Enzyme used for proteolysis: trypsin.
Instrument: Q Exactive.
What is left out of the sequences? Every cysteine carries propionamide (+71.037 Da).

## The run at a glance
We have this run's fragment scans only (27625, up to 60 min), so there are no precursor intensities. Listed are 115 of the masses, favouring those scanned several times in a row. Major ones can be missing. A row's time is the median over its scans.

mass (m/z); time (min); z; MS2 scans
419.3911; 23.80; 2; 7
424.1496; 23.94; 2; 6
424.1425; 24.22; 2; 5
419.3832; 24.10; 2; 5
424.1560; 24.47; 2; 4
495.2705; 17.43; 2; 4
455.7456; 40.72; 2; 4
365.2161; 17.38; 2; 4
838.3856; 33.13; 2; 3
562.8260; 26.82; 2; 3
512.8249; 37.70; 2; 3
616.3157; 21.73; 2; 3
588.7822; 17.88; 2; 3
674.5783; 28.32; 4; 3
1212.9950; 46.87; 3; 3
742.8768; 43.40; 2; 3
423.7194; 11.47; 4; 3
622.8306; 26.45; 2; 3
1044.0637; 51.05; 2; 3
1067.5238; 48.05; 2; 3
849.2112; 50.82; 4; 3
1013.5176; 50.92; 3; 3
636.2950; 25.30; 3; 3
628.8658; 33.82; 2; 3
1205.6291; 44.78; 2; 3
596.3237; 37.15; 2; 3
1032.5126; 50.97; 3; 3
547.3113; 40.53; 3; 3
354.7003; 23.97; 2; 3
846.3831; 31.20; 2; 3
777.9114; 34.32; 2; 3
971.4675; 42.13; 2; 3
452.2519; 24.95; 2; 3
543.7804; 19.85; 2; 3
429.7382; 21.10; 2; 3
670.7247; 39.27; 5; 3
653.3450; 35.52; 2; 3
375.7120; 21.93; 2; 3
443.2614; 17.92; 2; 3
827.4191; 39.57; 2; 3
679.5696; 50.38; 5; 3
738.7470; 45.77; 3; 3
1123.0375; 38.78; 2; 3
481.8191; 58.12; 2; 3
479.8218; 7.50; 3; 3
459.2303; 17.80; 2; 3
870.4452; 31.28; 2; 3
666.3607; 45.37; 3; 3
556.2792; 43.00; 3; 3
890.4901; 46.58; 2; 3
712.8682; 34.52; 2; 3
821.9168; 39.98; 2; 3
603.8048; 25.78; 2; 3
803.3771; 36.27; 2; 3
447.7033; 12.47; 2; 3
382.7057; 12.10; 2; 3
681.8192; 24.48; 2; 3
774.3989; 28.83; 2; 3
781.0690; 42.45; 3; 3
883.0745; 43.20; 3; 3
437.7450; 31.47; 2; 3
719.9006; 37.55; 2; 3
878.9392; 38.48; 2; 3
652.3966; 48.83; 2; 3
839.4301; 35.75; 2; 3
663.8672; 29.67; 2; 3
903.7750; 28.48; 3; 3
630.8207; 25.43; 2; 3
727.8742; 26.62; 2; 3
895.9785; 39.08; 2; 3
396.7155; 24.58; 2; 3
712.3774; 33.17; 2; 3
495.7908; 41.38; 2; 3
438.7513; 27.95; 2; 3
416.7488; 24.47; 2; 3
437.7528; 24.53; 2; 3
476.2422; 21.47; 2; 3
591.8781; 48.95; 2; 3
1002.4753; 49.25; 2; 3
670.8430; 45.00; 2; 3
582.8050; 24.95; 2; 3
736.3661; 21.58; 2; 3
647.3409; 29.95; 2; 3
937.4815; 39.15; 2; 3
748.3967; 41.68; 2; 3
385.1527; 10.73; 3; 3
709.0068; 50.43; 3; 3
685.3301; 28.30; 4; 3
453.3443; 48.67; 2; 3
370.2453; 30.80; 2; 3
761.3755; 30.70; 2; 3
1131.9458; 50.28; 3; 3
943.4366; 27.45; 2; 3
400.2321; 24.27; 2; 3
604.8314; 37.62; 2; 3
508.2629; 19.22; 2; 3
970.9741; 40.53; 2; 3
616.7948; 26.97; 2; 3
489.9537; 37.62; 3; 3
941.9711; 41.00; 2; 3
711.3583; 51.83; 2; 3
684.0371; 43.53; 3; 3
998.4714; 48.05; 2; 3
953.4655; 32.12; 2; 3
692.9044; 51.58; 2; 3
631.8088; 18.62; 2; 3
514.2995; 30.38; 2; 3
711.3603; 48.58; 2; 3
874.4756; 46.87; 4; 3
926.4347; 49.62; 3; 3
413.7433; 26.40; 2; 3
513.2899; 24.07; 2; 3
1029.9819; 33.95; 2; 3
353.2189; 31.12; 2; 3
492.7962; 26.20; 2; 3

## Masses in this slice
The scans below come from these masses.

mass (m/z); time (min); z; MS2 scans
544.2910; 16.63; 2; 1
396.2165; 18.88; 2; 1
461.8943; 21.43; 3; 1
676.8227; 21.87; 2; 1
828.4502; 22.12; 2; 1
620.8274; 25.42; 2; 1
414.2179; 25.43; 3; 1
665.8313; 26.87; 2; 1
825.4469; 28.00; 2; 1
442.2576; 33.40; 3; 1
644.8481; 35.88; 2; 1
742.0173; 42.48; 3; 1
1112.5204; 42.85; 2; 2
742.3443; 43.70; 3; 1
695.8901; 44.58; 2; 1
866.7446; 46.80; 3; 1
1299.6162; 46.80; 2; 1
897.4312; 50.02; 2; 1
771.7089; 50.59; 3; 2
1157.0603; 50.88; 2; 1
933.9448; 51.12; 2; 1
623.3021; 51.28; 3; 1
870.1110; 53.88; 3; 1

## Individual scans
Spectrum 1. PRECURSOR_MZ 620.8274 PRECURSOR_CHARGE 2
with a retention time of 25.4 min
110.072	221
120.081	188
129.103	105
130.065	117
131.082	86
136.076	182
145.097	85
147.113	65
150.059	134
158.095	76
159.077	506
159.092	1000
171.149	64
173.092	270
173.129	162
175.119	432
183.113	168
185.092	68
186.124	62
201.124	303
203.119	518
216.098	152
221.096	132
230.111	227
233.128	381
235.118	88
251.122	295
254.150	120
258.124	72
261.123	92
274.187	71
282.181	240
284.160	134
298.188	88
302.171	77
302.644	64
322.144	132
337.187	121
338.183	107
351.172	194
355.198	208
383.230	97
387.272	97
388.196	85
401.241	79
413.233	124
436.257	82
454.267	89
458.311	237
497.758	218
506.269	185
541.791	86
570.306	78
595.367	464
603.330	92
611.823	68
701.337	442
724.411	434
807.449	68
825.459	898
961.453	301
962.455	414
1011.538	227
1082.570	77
Fragment annotation: imm(H) (110.072), a2 (131.082), y1-NH3 (158.095), b2 (159.077), imm(W) (159.092), y1 (175.119), b3 (230.111), internal AW (258.124), y2 (274.187), y5²⁺ (298.188), y3 (387.272), y7²⁺ (413.233), y4 (458.311), y8-NH3²⁺ (497.758), y8²⁺ (506.269), y9²⁺ (541.791), y10²⁺ (570.306), y5 (595.367), p-H2O²⁺ (611.823), y6 (724.411), y7-H2O (807.449), y7 (825.459), y8 (1011.538), y9 (1082.570)
Ranking:
- TGAWTEHALVR - 99%

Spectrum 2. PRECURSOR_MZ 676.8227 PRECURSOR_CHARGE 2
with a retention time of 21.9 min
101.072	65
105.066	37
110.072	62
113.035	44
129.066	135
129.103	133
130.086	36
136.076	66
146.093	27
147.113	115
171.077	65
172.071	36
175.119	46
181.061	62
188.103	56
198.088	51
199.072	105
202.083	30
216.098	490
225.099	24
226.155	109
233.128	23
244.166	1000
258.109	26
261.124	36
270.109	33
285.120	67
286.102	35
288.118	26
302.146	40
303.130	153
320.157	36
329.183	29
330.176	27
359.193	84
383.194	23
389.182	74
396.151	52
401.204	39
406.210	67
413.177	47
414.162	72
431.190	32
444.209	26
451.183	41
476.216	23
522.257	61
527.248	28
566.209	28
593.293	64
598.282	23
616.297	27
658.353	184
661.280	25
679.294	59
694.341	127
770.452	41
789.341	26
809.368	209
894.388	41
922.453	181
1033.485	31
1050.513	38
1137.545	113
Fragment annotation: imm(Q) (101.072), y1-H2O (129.103), y1-NH3 (130.086), imm(Y) (136.076), y1 (147.113), a2 (188.103), b2-H2O (198.088), b2-NH3 (199.072), internal NS (202.083), b2 (216.098), y2-H2O (226.155), y2 (244.166), internal DTA-H2O (270.109), b3-H2O (285.120), b3-NH3 (286.102), internal DTA (288.118), b3 (303.130), internal SQL (329.183), y3 (359.193), internal LDTA (401.204), b4-H2O (413.177), b4-NH3 (414.162), b4 (431.190), internal SQLD (444.209), internal DTAY (451.183), y4 (522.257), b5-NH3 (527.248), y5 (593.293), y6 (694.341), y7 (809.368), y8 (922.453), y9-NH3 (1033.485), y9 (1050.513), y10 (1137.545)
Ranking:
- TNSQLDTAYDPK - 99%

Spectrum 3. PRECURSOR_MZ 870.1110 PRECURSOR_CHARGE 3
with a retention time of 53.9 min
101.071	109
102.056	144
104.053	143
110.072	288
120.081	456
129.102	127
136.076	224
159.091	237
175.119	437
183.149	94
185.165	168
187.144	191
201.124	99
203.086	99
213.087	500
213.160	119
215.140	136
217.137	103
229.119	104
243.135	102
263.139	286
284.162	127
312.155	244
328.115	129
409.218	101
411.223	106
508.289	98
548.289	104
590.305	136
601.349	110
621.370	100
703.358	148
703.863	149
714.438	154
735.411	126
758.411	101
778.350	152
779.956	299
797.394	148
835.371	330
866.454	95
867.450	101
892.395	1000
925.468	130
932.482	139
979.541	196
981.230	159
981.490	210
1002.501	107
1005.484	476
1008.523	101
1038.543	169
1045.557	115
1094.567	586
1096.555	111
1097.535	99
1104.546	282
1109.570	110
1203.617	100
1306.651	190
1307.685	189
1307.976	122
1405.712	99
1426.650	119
Fragment annotation: imm(M) (104.053), imm(H) (110.072), y1 (175.119), internal VI-CO (185.165), b2 (201.124), internal DP (213.087), internal VI (213.160), internal LD (229.119), internal PDV (312.155), internal DPD (328.115), b4 (409.218), internal PDVV (411.223), b5 (508.289), b6 (621.370), b13²⁺ (703.358), b13²⁺ M+1 (703.863), b7 (735.411), y7 (778.350), y8 (835.371), b8 (866.454), b8 M+1 (867.450), y9 (892.395), b9 (979.541), y10 (1005.484), b10 (1094.567), y11 (1104.546), y12 (1203.617), b12 (1306.651), b13 (1405.712)
Ranking:
- SLAHVINMLDPDVVVLGGGMSNVDR - 99%

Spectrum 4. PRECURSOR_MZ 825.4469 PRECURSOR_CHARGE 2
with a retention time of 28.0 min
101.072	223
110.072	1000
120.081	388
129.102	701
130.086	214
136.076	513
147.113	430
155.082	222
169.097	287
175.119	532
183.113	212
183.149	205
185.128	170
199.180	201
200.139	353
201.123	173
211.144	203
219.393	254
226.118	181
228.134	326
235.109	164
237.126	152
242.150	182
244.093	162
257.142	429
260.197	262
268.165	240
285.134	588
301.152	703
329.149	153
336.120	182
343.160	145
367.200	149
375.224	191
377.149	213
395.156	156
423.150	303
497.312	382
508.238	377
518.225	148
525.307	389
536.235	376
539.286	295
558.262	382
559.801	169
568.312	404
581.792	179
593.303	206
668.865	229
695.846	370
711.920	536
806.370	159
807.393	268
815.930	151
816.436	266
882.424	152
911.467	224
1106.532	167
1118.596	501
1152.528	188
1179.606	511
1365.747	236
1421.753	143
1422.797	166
Fragment annotation: imm(Q) (101.072), imm(H) (110.072), imm(F) (120.081), y1-H2O (129.102), y1-NH3 (130.086), y1 (147.113), a2 (257.142), y2 (260.197), b2 (285.134), internal NID (343.160), y3 (375.224), b10²⁺ (581.792), b12²⁺ (695.846), p-H2O²⁺ (816.436), b8 (911.467), y12 (1365.747)
Ranking:
- HFGQTQVLHNIDLK - 90%

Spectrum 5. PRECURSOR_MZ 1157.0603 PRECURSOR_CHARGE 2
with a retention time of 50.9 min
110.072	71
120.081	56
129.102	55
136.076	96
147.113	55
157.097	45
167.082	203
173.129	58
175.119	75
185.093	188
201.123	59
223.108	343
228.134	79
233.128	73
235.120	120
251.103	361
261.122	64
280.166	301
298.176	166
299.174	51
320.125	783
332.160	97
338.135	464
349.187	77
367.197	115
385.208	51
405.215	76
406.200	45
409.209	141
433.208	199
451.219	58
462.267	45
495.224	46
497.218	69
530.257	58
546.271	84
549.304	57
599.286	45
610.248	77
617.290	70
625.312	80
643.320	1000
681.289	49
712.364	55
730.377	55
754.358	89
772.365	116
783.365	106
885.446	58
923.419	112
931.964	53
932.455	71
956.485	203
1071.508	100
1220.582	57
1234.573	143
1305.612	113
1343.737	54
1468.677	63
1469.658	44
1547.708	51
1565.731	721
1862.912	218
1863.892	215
Fragment annotation: imm(H) (110.072), imm(F) (120.081), y1-H2O (129.102), imm(Y) (136.076), y1 (147.113), internal PS-CO (157.097), internal PS-H2O (167.082), internal SL-CO (173.129), internal PS (185.093), internal SL (201.123), a2 (223.108), internal PY-CO (233.128), internal PH (235.120), b2 (251.103), internal PY (261.122), internal SLP-H2O (280.166), internal SLP (298.176), b3-H2O (320.125), internal PYA (332.160), b3 (338.135), internal SLPS (385.208), y3 (409.209), b4-H2O (433.208), b4 (451.219), internal PYAY (495.224), internal PHFD (497.218), b5-H2O (530.257), y4 (546.271), internal PYAYD (610.248), b6-H2O (617.290), y5-H2O (625.312), y5 (643.320), internal PYAYDA (681.289), b7-H2O (730.377), y6-H2O (754.358), y6 (772.365), y13²⁺ (783.365), y7 (885.446), y8 (956.485), y9 (1071.508), y10 (1234.573), y11 (1305.612), y12 (1468.677), y13-H2O (1547.708), y13 (1565.731), y16 (1862.912)
Ranking:
- SYSLPSLPYAYDALEPHFDK - 99%

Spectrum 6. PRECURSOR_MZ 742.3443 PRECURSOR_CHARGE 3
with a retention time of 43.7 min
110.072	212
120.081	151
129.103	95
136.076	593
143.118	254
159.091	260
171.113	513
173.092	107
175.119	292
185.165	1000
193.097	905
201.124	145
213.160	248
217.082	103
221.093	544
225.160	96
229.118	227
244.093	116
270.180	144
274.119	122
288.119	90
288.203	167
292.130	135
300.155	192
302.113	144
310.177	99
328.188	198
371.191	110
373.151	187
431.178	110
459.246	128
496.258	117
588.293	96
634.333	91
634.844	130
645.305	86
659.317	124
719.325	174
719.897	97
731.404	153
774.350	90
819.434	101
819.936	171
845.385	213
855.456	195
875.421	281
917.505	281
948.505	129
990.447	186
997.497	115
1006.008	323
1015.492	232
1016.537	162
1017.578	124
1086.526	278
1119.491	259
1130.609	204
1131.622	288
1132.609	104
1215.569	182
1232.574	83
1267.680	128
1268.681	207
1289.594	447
Fragment annotation: imm(H) (110.072), imm(F) (120.081), imm(Y) (136.076), y1 (175.119), a2 (193.097), b2 (221.093), b3-H2O (274.119), internal ATD (288.119), b3 (292.130), internal GIE (300.155), internal TDVD (431.178), y3 (459.246), y4 (588.293), y11²⁺ (645.305), y5 (719.325), y7 (875.421), y8 (990.447), y9 (1119.491), y10 (1232.574), y11 (1289.594)
Ranking:
- GYATDVDTIGIEN(+0.98)GVMEFHR - 99%

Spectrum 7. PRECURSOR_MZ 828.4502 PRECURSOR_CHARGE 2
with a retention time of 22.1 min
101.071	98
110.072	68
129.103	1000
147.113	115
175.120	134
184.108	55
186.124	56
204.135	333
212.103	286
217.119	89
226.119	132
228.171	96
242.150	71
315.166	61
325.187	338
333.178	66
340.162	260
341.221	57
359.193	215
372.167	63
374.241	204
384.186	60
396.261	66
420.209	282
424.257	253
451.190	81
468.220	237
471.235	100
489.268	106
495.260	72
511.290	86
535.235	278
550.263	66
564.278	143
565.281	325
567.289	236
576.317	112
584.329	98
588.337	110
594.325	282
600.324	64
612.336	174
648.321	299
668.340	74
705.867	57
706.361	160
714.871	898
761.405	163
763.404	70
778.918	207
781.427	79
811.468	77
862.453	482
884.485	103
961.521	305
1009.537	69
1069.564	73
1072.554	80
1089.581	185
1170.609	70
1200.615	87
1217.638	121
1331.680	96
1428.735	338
Fragment annotation: imm(Q) (101.071), y1-H2O (129.103), y1 (147.113), internal PN-CO (184.108), y2-H2O (186.124), y2 (204.135), internal PN (212.103), b2 (228.171), y3-H2O (315.166), y3 (333.178), internal PNQ (340.162), y4 (420.209), internal PNQQ (468.220), y5 (535.235), internal PNQQV (567.289), y11-H2O²⁺ (600.324), y6 (648.321), internal PNQQVT (668.340), y13-H2O²⁺ (705.867), y13-NH3²⁺ (706.361), y13²⁺ (714.871), y7 (761.405), y14²⁺ (778.918), y8 (862.453), y9 (961.521), y10-NH3 (1072.554), y10 (1089.581), y11-NH3 (1200.615), y11 (1217.638), y12 (1331.680), y13 (1428.735)
Ranking:
- VKPNQQVTIIDSEGK - 99%

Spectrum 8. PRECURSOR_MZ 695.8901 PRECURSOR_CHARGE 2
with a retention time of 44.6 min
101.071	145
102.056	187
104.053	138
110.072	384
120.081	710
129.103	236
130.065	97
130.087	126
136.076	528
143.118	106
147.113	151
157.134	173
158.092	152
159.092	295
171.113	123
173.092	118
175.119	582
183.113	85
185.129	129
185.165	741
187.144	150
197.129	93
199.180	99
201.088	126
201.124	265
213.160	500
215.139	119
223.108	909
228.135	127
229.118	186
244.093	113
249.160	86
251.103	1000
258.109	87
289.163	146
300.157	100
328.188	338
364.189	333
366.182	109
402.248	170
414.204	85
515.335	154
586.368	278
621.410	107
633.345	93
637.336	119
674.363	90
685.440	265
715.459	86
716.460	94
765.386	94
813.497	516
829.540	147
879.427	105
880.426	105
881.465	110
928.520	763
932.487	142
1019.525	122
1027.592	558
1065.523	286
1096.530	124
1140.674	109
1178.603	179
Fragment annotation: imm(Y) (136.076), internal AV-CO (143.118), internal AI-CO (157.134), y1-NH3 (158.092), internal AV (171.113), y1 (175.119), internal AI (185.129), internal IV-CO (185.165), internal IV (213.160), a2 (223.108), internal GAV (228.135), internal DGA (244.093), b2 (251.103), y3 (289.163), internal IVD (328.188), b3 (364.189), y4 (402.248), y5 (515.335), y6 (586.368), y7 (685.440), y9 (813.497), y10 (928.520), y11 (1027.592), y12 (1140.674)
Ranking:
- SYIVDGAVAIIGGR - 99%

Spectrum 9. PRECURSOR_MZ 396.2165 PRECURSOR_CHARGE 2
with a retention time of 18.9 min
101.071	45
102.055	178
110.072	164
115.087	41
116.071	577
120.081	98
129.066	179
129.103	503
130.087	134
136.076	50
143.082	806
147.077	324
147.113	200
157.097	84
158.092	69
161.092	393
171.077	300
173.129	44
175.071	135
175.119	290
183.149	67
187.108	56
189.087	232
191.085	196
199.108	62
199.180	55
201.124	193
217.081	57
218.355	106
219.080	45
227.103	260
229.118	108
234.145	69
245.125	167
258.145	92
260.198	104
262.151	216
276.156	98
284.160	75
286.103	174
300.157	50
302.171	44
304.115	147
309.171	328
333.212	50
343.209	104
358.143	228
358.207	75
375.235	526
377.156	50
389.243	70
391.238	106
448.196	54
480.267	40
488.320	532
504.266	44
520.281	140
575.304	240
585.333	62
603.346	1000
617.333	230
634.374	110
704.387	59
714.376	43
Fragment annotation: y1-NH3 (158.092), a2 (161.092), b2-H2O (171.077), y1 (175.119), b2 (189.087), y2-NH3 (245.125), y2 (262.151), b3-H2O (286.103), b3 (304.115), y3-NH3 (358.207), y3 (375.235), y4 (488.320), y5-H2O (585.333), y5 (603.346)
Ranking:
- STDIISR - 99%

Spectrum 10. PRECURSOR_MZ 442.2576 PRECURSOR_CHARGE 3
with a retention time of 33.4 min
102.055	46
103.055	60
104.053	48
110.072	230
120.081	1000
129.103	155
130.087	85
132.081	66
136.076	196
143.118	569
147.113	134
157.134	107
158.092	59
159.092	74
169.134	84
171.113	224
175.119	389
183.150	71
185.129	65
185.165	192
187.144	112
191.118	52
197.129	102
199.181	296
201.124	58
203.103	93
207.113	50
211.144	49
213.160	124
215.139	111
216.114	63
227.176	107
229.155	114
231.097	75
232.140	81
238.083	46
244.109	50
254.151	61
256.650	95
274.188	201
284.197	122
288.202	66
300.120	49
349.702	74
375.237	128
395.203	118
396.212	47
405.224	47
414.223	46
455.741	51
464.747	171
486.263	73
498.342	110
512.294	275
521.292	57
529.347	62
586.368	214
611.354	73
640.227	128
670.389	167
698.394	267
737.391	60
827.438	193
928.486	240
Fragment annotation: imm(E) (102.055), imm(H) (110.072), a2 (143.118), y1-NH3 (158.092), b2 (171.113), y1 (175.119), y4²⁺ (256.650), b3 (284.197), y2 (288.202), y6²⁺ (349.702), y3 (375.237), y7²⁺ (414.223), y8-H2O²⁺ (455.741), y8²⁺ (464.747), y4 (512.294), y9²⁺ (521.292), y6 (698.394), y7 (827.438), y8 (928.486)
Ranking:
- GLLLTESVHSLR - 99%

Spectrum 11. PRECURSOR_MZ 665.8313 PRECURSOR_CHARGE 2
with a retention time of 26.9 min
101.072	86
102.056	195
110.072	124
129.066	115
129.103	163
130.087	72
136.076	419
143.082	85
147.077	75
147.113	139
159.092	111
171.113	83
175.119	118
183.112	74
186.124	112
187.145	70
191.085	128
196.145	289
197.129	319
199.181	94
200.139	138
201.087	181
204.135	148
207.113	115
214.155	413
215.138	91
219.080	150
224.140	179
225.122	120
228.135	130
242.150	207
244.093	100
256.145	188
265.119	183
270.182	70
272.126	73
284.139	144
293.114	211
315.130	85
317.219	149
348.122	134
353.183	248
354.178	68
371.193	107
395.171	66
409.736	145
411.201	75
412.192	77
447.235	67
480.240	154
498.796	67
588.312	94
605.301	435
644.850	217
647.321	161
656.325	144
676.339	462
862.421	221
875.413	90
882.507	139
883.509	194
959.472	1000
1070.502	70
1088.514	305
Fragment annotation: a1 (101.072), imm(E) (102.056), internal AG (129.066), imm(W) (159.092), y1 (175.119), a2 (214.155), b2-H2O (224.140), b2-NH3 (225.122), b2 (242.150), internal PW-CO (256.145), internal PW (284.139), b3-H2O (353.183), b3 (371.193), y4 (447.235), y9²⁺ (480.240), y6 (605.301), p-H2O²⁺ (656.325), y7 (676.339), y8 (862.421), y9 (959.472), y10-H2O (1070.502), y10 (1088.514)
Ranking:
- QIEPWAGTSQGR at M+1 - 99%

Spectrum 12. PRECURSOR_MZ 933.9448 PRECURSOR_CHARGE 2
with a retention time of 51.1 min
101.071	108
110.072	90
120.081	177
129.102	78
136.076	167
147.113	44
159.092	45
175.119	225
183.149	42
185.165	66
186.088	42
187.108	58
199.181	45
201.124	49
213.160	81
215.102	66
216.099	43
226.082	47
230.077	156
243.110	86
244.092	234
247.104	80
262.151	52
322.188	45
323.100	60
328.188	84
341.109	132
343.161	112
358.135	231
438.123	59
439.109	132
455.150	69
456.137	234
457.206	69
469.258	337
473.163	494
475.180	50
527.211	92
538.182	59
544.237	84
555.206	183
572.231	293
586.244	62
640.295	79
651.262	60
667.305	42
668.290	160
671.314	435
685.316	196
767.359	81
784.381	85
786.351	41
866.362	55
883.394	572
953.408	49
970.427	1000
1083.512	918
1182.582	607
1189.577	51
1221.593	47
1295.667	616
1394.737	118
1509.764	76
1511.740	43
Fragment annotation: imm(Q) (101.071), imm(F) (120.081), y1 (175.119), internal VL-CO (185.165), internal DV-CO (187.108), internal LS (201.124), internal VL (213.160), internal DV (215.102), internal QD-CO (216.099), b2 (230.077), internal NQ (243.110), internal QD (244.092), y2 (322.188), internal DVL (328.188), b3-NH3 (341.109), internal QDV (343.161), b3 (358.135), b4-H2O (455.150), b4-NH3 (456.137), internal NQDV (457.206), y3 (469.258), b4 (473.163), a5 (544.237), b5-NH3 (555.206), b5 (572.231), b6-H2O (667.305), b6-NH3 (668.290), y5 (671.314), b6 (685.316), b7-NH3 (767.359), b7 (784.381), y7-NH3 (866.362), y7 (883.394), y8-NH3 (953.408), y8 (970.427), y9 (1083.512), y10 (1182.582), y11 (1295.667), y12 (1394.737), y13 (1509.764)
Ranking:
- DNQDVLVLSPDSDFFR - 99%

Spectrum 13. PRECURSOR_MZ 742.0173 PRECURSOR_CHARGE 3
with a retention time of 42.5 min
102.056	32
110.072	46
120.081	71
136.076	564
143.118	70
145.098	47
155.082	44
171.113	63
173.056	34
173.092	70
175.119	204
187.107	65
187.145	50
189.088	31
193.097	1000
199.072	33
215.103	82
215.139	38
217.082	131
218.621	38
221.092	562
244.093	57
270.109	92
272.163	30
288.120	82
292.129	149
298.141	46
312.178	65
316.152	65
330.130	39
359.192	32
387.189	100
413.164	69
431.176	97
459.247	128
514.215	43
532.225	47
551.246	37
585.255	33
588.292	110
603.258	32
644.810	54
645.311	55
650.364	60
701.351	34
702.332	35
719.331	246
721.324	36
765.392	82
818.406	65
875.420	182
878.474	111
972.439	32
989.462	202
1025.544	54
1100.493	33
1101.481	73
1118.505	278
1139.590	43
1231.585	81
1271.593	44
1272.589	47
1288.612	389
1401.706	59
Compared with scan 6, this peptide measures about 0.98 Da lighter. Shared peaks include scan 6's b2, b3, y1, y3, y4, y5 and y7. Moved by the same mass, divided by the ion's charge: that scan's y8 to 989.462, y9 to 1118.505, y10 to 1231.585, y11 to 1288.612, y11²⁺ to 644.810.
Fragment annotation: imm(E) (102.056), imm(H) (110.072), imm(F) (120.081), imm(Y) (136.076), internal IG-CO (143.118), internal AT-CO (145.098), internal AT-H2O (155.082), internal IG (171.113), internal AT (173.092), y1 (175.119), internal DV-CO (187.107), internal TI-CO (187.145), internal TD-CO (189.088), a2 (193.097), internal TD-H2O (199.072), internal DV (215.103), internal TI (215.139), internal TD (217.082), b2 (221.092), internal EN (244.093), internal ATD-H2O (270.109), internal TIG (272.163), internal ATD (288.120), b3 (292.129), internal TDV-H2O (298.141), y2 (312.178), internal TDV (316.152), internal DVD (330.130), internal ATDV (387.189), internal TDVD (431.176), y3 (459.247), y9-NH3²⁺ (551.246), y4 (588.292), y11²⁺ (644.810), y11²⁺ M+1 (645.311), y12²⁺ (701.351), y5 (719.331), y6 (818.406), y7 (875.420), y8-NH3 (972.439), y8 (989.462), y9-H2O (1100.493), y9-NH3 (1101.481), y9 (1118.505), y10 (1231.585), y11-NH3 (1271.593), y11-NH3 M+1 (1272.589), y11 (1288.612), y12 (1401.706)
Ranking:
- GYATDVDTIGIENGVMEFHR - 99%

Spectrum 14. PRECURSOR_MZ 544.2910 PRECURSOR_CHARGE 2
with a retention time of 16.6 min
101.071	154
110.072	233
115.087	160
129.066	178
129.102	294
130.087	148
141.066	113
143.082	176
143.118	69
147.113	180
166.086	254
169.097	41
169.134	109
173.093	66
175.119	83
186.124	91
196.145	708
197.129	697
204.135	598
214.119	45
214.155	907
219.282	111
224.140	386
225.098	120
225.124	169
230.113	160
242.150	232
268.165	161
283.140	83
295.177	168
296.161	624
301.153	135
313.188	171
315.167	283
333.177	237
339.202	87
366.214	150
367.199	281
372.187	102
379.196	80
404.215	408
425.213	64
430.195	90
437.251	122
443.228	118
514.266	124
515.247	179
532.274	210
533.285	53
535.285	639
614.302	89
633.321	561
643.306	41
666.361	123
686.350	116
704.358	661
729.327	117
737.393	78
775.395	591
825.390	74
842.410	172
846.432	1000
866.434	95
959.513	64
Fragment annotation: a1 (101.071), internal AA-CO (115.087), y1-H2O (129.102), y1-NH3 (130.087), internal AA (143.082), y1 (147.113), internal AT (173.093), y2-H2O (186.124), y2 (204.135), internal AAA (214.119), a2 (214.155), b2-H2O (224.140), b2-NH3 (225.124), internal TQ (230.113), b2 (242.150), internal ATQ-H2O (283.140), b3-H2O (295.177), b3-NH3 (296.161), internal ATQ (301.153), b3 (313.188), y3-H2O (315.167), y3 (333.177), b4-H2O (366.214), b4-NH3 (367.199), internal AATQ (372.187), y8-H2O²⁺ (379.196), y4 (404.215), internal TQAE (430.195), b5-H2O (437.251), y5-H2O (514.266), y5-NH3 (515.247), y5 (532.274), p-H2O²⁺ (535.285), y6 (633.321), b7-H2O (666.361), y7-H2O (686.350), y7 (704.358), b8-H2O (737.393), y8 (775.395), y9 (846.432), b9-H2O (866.434), y10 (959.513)
Ranking:
- QLAAATQAEGK - 99%

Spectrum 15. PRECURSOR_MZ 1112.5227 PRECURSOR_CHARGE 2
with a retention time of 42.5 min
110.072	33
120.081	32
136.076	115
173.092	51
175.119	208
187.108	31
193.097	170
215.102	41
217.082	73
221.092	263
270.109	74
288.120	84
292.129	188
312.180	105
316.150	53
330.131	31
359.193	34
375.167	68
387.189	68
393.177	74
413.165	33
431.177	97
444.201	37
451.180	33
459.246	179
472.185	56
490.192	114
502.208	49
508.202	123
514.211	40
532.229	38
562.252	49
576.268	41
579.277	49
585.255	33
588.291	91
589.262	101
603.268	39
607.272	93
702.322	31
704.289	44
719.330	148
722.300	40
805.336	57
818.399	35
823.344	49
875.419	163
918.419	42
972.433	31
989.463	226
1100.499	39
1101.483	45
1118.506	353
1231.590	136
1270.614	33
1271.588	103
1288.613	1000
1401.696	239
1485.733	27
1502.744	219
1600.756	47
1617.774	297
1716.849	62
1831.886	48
Same neutral mass as scan 13, in a different charge state and at about the same time. Shared peaks include that scan's y5, y6, y7, y8, y9, y10, y11 and y12.
Fragment annotation: imm(H) (110.072), imm(F) (120.081), imm(Y) (136.076), internal AT (173.092), y1 (175.119), internal DV-CO (187.108), a2 (193.097), internal DV (215.102), internal TD (217.082), b2 (221.092), internal ATD-H2O (270.109), internal ATD (288.120), b3 (292.129), y2 (312.180), internal TDV (316.150), internal DVD (330.131), b4-H2O (375.167), internal ATDV (387.189), b4 (393.177), internal TDVD (431.177), internal YATD (451.180), y3 (459.246), b5-H2O (490.192), b5 (508.202), a6 (579.277), y4 (588.291), b6-H2O (589.262), b6 (607.272), b7-H2O (704.289), y5 (719.330), b7 (722.300), b8-H2O (805.336), y6 (818.399), b8 (823.344), y7 (875.419), b9-H2O (918.419), y8-NH3 (972.433), y8 (989.463), y9-H2O (1100.499), y9-NH3 (1101.483), y9 (1118.506), y10 (1231.590), y11-NH3 (1271.588), y11 (1288.613), y12 (1401.696), y13 (1502.744), y14-NH3 (1600.756), y14 (1617.774), y15 (1716.849)
Ranking:
- GYATDVDTIGIENGVMEFHR - 99%

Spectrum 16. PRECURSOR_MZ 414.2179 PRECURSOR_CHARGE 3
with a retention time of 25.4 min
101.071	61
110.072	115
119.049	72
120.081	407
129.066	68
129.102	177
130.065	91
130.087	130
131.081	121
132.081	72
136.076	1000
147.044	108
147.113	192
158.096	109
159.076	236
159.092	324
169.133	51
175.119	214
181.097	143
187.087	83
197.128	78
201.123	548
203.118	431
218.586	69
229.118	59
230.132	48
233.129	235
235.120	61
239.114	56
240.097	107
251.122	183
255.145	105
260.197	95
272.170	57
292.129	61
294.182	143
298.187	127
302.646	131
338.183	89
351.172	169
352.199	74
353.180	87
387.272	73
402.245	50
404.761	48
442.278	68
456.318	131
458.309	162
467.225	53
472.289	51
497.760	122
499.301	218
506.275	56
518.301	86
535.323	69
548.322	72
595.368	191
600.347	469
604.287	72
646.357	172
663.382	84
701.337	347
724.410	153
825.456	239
The same neutral mass as scan 1, at another charge and at about the same time. Recurring here: that scan's y1, y3, y4, y5, y5²⁺, y6, y7 and y8²⁺.
Fragment annotation: imm(H) (110.072), a2 (131.081), b2 (159.076), imm(W) (159.092), y1 (175.119), y5²⁺ (298.187), y3 (387.272), y4 (458.309), y8-NH3²⁺ (497.760), y8²⁺ (506.275), y5 (595.368), y6 (724.410), y7 (825.456)
Ranking:
- TGAWTEHALVR - 90%

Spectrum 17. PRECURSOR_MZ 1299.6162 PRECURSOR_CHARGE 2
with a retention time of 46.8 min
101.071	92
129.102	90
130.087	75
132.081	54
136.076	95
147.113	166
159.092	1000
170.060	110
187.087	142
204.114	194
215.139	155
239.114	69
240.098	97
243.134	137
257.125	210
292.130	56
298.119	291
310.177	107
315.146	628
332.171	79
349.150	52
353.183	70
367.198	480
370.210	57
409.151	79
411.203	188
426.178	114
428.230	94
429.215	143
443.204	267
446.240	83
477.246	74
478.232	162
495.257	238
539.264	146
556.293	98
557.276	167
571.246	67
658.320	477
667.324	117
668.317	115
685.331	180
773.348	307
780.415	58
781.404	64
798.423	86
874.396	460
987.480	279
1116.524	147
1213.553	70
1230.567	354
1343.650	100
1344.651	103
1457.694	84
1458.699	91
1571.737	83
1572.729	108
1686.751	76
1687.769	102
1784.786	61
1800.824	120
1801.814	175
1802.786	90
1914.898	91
Fragment annotation: imm(Q) (101.071), y1-H2O (129.102), y1-NH3 (130.087), imm(Y) (136.076), y1 (147.113), imm(W) (159.092), a2 (215.139), b2 (243.134), internal QQ (257.125), internal YQ (292.130), y2 (310.177), internal WQ (315.146), internal YQG (349.150), y3 (367.198), internal QQL (370.210), b3-H2O (411.203), internal IWQ (428.230), b3 (429.215), internal WQQ (443.204), y4-H2O (477.246), y4-NH3 (478.232), y4 (495.257), b4-H2O (539.264), b4 (557.276), y5 (658.320), b5-H2O (667.324), b5 (685.331), y6 (773.348), b6 (798.423), y7 (874.396), y8 (987.480), y9 (1116.524), y10 (1230.567), y11 (1343.650), y11 M+1 (1344.651), y12 (1457.694), y12 M+1 (1458.699), y13 (1571.737), y13 M+1 (1572.729), y14 (1686.751), y14 M+1 (1687.769)
Ranking:
- EIWQQLNDNNINELTDYQGYK - 99%

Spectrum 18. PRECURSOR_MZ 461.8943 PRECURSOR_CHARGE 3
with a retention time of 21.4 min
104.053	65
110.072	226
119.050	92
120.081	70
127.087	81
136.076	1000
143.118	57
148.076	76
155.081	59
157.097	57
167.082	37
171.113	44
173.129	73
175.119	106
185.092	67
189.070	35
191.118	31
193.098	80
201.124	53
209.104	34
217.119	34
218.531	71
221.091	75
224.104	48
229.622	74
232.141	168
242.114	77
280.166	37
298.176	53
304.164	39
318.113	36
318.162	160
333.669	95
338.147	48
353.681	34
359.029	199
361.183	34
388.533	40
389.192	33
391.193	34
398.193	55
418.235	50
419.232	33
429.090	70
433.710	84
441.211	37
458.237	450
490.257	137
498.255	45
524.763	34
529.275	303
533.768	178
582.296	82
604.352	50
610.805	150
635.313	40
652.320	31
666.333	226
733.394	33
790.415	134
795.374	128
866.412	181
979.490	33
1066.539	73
Fragment annotation: imm(H) (110.072), internal GP-CO (127.087), imm(Y) (136.076), internal GP (155.081), internal PS-CO (157.097), internal PS-H2O (167.082), internal SL-CO (173.129), y1 (175.119), internal PS (185.092), a2 (193.098), internal SL (201.124), internal HA (209.104), b2 (221.091), internal GPS-H2O (224.104), y4²⁺ (229.622), y2 (232.141), internal GPS (242.114), internal PSL-H2O (280.166), internal PSL (298.176), y6²⁺ (333.669), internal AEH (338.147), y3 (361.183), y11³⁺ (388.533), y7²⁺ (398.193), y8²⁺ (433.710), y4-NH3 (441.211), y4 (458.237), y9²⁺ (490.257), internal PSLAE (498.255), y10-H2O²⁺ (524.763), y5 (529.275), y10²⁺ (533.768), y11²⁺ (582.296), y12²⁺ (610.805), internal PSLAEH (635.313), y6 (666.333), y7 (795.374), y8 (866.412), y9 (979.490), y10 (1066.539)
Ranking:
- YGPSLAEHAPEGR - 99%

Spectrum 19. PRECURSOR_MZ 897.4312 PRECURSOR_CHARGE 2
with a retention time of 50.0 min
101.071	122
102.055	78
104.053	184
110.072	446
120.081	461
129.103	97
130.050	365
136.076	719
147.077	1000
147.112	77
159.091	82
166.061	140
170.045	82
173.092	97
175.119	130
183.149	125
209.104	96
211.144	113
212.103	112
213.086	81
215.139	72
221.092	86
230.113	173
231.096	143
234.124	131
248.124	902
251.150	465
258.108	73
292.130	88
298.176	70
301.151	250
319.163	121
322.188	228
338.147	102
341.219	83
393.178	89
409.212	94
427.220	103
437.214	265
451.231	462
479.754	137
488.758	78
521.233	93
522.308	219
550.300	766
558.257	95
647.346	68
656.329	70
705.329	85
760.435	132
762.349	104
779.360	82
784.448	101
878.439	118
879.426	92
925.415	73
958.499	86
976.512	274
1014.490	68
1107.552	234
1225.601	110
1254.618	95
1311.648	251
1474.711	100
Fragment annotation: -
Ranking: none found

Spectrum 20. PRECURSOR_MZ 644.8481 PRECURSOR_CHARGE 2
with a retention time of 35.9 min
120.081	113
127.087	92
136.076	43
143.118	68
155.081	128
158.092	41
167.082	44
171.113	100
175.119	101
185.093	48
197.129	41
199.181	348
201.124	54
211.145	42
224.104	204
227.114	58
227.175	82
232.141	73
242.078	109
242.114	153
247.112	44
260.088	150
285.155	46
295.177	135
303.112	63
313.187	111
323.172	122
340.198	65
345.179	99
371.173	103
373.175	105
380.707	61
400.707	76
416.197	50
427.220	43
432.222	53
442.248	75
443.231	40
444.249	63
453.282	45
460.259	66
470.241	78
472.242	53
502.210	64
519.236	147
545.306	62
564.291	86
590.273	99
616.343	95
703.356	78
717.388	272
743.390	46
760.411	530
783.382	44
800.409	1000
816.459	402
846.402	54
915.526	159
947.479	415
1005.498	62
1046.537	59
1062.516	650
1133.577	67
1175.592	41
Fragment annotation: imm(F) (120.081), y1-NH3 (158.092), y1 (175.119), a2 (199.181), b2 (227.175), y2 (232.141), internal IGGG (285.155), internal GGGM (303.112), y8²⁺ (380.707), y6 (564.291), y8-NH3 (743.390), y8 (760.411), y11 (1005.498), y12 (1062.516), y13 (1175.592)
Ranking:
- IIGGGMPVGAFGGR - 95%
Further peaks fit a co-eluting peptide: GSDLVVTAIAEGR, 2+, precursor 644.35. Ions: b3 (260.088), y4 (432.222), b5 (472.242), y5 (545.306), y6 (616.343), y7 (717.388), y8 (816.459), y9 (915.526)

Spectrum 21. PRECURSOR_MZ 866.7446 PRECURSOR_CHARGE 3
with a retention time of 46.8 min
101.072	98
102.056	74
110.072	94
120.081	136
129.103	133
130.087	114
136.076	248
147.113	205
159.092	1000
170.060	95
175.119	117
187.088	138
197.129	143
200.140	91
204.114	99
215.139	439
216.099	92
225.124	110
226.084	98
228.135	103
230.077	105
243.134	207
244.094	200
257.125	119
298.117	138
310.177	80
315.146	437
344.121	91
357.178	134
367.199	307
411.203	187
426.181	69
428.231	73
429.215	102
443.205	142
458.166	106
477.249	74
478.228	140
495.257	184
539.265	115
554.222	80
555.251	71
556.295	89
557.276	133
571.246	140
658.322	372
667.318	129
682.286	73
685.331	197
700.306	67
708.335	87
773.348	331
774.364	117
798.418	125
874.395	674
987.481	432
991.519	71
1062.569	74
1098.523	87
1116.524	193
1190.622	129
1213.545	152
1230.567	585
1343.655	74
Same neutral mass as scan 17, at another charge and at about the same time. Shared peaks include that scan's y4, y5, y6, y7, y8, y9, y10 and y11.
Fragment annotation: imm(Q) (101.072), a1 (102.056), y1-H2O (129.103), y1-NH3 (130.087), imm(Y) (136.076), y1 (147.113), imm(W) (159.092), internal LN-CO (200.140), a2 (215.139), internal NE-CO (216.099), b2-H2O (225.124), internal NE-H2O (226.084), internal LN (228.135), internal ND (230.077), b2 (243.134), internal NE (244.094), internal QQ (257.125), y2 (310.177), internal WQ (315.146), internal NDN (344.121), internal INE (357.178), y3 (367.199), b3-H2O (411.203), internal IWQ (428.231), b3 (429.215), internal WQQ (443.205), internal NDNN (458.166), y4-H2O (477.249), y4-NH3 (478.228), y4 (495.257), b4-H2O (539.265), b4 (557.276), y5 (658.322), b5-H2O (667.318), b5 (685.331), y6 (773.348), b6 (798.418), y7 (874.395), y8 (987.481), y9-H2O (1098.523), y9 (1116.524), y10-NH3 (1213.545), y10 (1230.567), y11 (1343.655)
Ranking:
- EIWQQLNDNNINELTDYQGYK - 99%

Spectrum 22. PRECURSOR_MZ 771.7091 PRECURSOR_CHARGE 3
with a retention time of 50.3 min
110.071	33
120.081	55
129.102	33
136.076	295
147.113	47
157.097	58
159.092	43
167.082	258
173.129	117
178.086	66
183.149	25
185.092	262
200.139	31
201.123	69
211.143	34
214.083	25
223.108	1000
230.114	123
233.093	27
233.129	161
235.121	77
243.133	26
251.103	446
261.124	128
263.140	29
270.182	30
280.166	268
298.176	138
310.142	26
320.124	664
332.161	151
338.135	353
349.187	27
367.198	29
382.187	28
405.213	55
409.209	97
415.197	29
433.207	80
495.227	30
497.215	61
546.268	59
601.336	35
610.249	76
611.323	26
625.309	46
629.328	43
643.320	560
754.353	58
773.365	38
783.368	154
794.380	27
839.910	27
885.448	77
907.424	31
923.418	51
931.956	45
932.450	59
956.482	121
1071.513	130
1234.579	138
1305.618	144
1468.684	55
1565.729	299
Same neutral mass as scan 5, at another charge. The peaks in common include that scan's y7, y8, y9, y10, y11, y12, y13 and y13²⁺.
Fragment annotation: imm(H) (110.071), imm(F) (120.081), y1-H2O (129.102), imm(Y) (136.076), y1 (147.113), internal PS-CO (157.097), internal PS-H2O (167.082), internal SL-CO (173.129), internal LP-CO (183.149), internal PS (185.092), internal SL (201.123), internal LP (211.143), a2 (223.108), b2-H2O (233.093), internal PY-CO (233.129), internal PH (235.121), internal LE (243.133), b2 (251.103), internal PY (261.124), internal SLP-H2O (280.166), internal SLP (298.176), a3 (310.142), b3-H2O (320.124), internal PYA (332.161), b3 (338.135), internal PHF (382.187), y3 (409.209), b4-H2O (433.207), internal PYAY (495.227), internal PHFD (497.215), y4 (546.268), internal PYAYD (610.249), y5-H2O (625.309), internal PSLPYA (629.328), y5 (643.320), y6-H2O (754.353), y13²⁺ (783.368), y14²⁺ (839.910), y7 (885.448), y16²⁺ (931.956), y16²⁺ M+1 (932.450), y8 (956.482), y9 (1071.513), y10 (1234.579), y11 (1305.618), y12 (1468.684), y13 (1565.729)
Ranking:
- SYSLPSLPYAYDALEPHFDK - 99%

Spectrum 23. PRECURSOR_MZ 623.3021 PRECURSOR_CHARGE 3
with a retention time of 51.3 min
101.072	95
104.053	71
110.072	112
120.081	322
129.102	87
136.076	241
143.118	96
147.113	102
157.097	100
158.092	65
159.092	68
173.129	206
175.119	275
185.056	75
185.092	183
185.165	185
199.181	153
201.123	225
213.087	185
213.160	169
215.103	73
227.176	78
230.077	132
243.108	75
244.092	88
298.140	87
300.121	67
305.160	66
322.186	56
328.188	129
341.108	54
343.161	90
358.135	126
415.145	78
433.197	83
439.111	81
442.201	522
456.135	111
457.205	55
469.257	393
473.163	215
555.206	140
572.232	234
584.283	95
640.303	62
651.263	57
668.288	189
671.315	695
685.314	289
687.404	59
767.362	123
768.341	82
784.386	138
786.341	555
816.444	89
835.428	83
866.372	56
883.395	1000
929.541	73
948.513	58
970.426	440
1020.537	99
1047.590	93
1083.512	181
Fragment annotation: imm(Q) (101.072), imm(F) (120.081), internal SP-CO (157.097), y1-NH3 (158.092), internal LS-CO (173.129), y1 (175.119), internal SP (185.092), internal VL-CO (185.165), internal LS (201.123), internal PD (213.087), internal VL (213.160), internal DV (215.103), b2 (230.077), internal NQ (243.108), internal QD (244.092), internal SPD (300.121), y2-NH3 (305.160), y2 (322.186), internal DVL (328.188), b3-NH3 (341.108), internal QDV (343.161), b3 (358.135), internal PDSD (415.145), y7-H2O²⁺ (433.197), y7²⁺ (442.201), b4-NH3 (456.135), internal NQDV (457.205), y3 (469.257), b4 (473.163), b5-NH3 (555.206), b5 (572.232), y4 (584.283), b6-NH3 (668.288), y5 (671.315), b6 (685.314), b7-NH3 (767.362), b7 (784.386), y6 (786.341), y7-NH3 (866.372), y7 (883.395), y8 (970.426), y9 (1083.512)
Ranking:
- DNQDVLVLSPDSDFFR at M+1 - 99%

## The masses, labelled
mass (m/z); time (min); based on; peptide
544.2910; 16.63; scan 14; QLAAATQAEGK
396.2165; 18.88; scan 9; STDIISR
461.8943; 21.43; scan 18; YGPSLAEHAPEGR
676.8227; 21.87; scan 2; TNSQLDTAYDPK
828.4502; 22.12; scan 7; VKPNQQVTIIDSEGK
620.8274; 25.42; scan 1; TGAWTEHALVR
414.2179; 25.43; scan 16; TGAWTEHALVR
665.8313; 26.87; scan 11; QIEPWAGTSQGR at M+1
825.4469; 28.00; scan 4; HFGQTQVLHNIDLK
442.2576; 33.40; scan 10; GLLLTESVHSLR
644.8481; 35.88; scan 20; IIGGGMPVGAFGGR
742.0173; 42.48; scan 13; GYATDVDTIGIENGVMEFHR
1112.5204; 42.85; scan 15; GYATDVDTIGIENGVMEFHR
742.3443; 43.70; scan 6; GYATDVDTIGIEN(+0.98)GVMEFHR
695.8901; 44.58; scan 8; SYIVDGAVAIIGGR
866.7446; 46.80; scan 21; EIWQQLNDNNINELTDYQGYK
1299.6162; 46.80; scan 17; EIWQQLNDNNINELTDYQGYK
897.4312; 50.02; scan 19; unknown
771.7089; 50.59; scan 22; SYSLPSLPYAYDALEPHFDK
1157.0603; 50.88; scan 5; SYSLPSLPYAYDALEPHFDK
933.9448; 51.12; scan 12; DNQDVLVLSPDSDFFR
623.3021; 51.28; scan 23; DNQDVLVLSPDSDFFR at M+1
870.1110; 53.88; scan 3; SLAHVINMLDPDVVVLGGGMSNVDR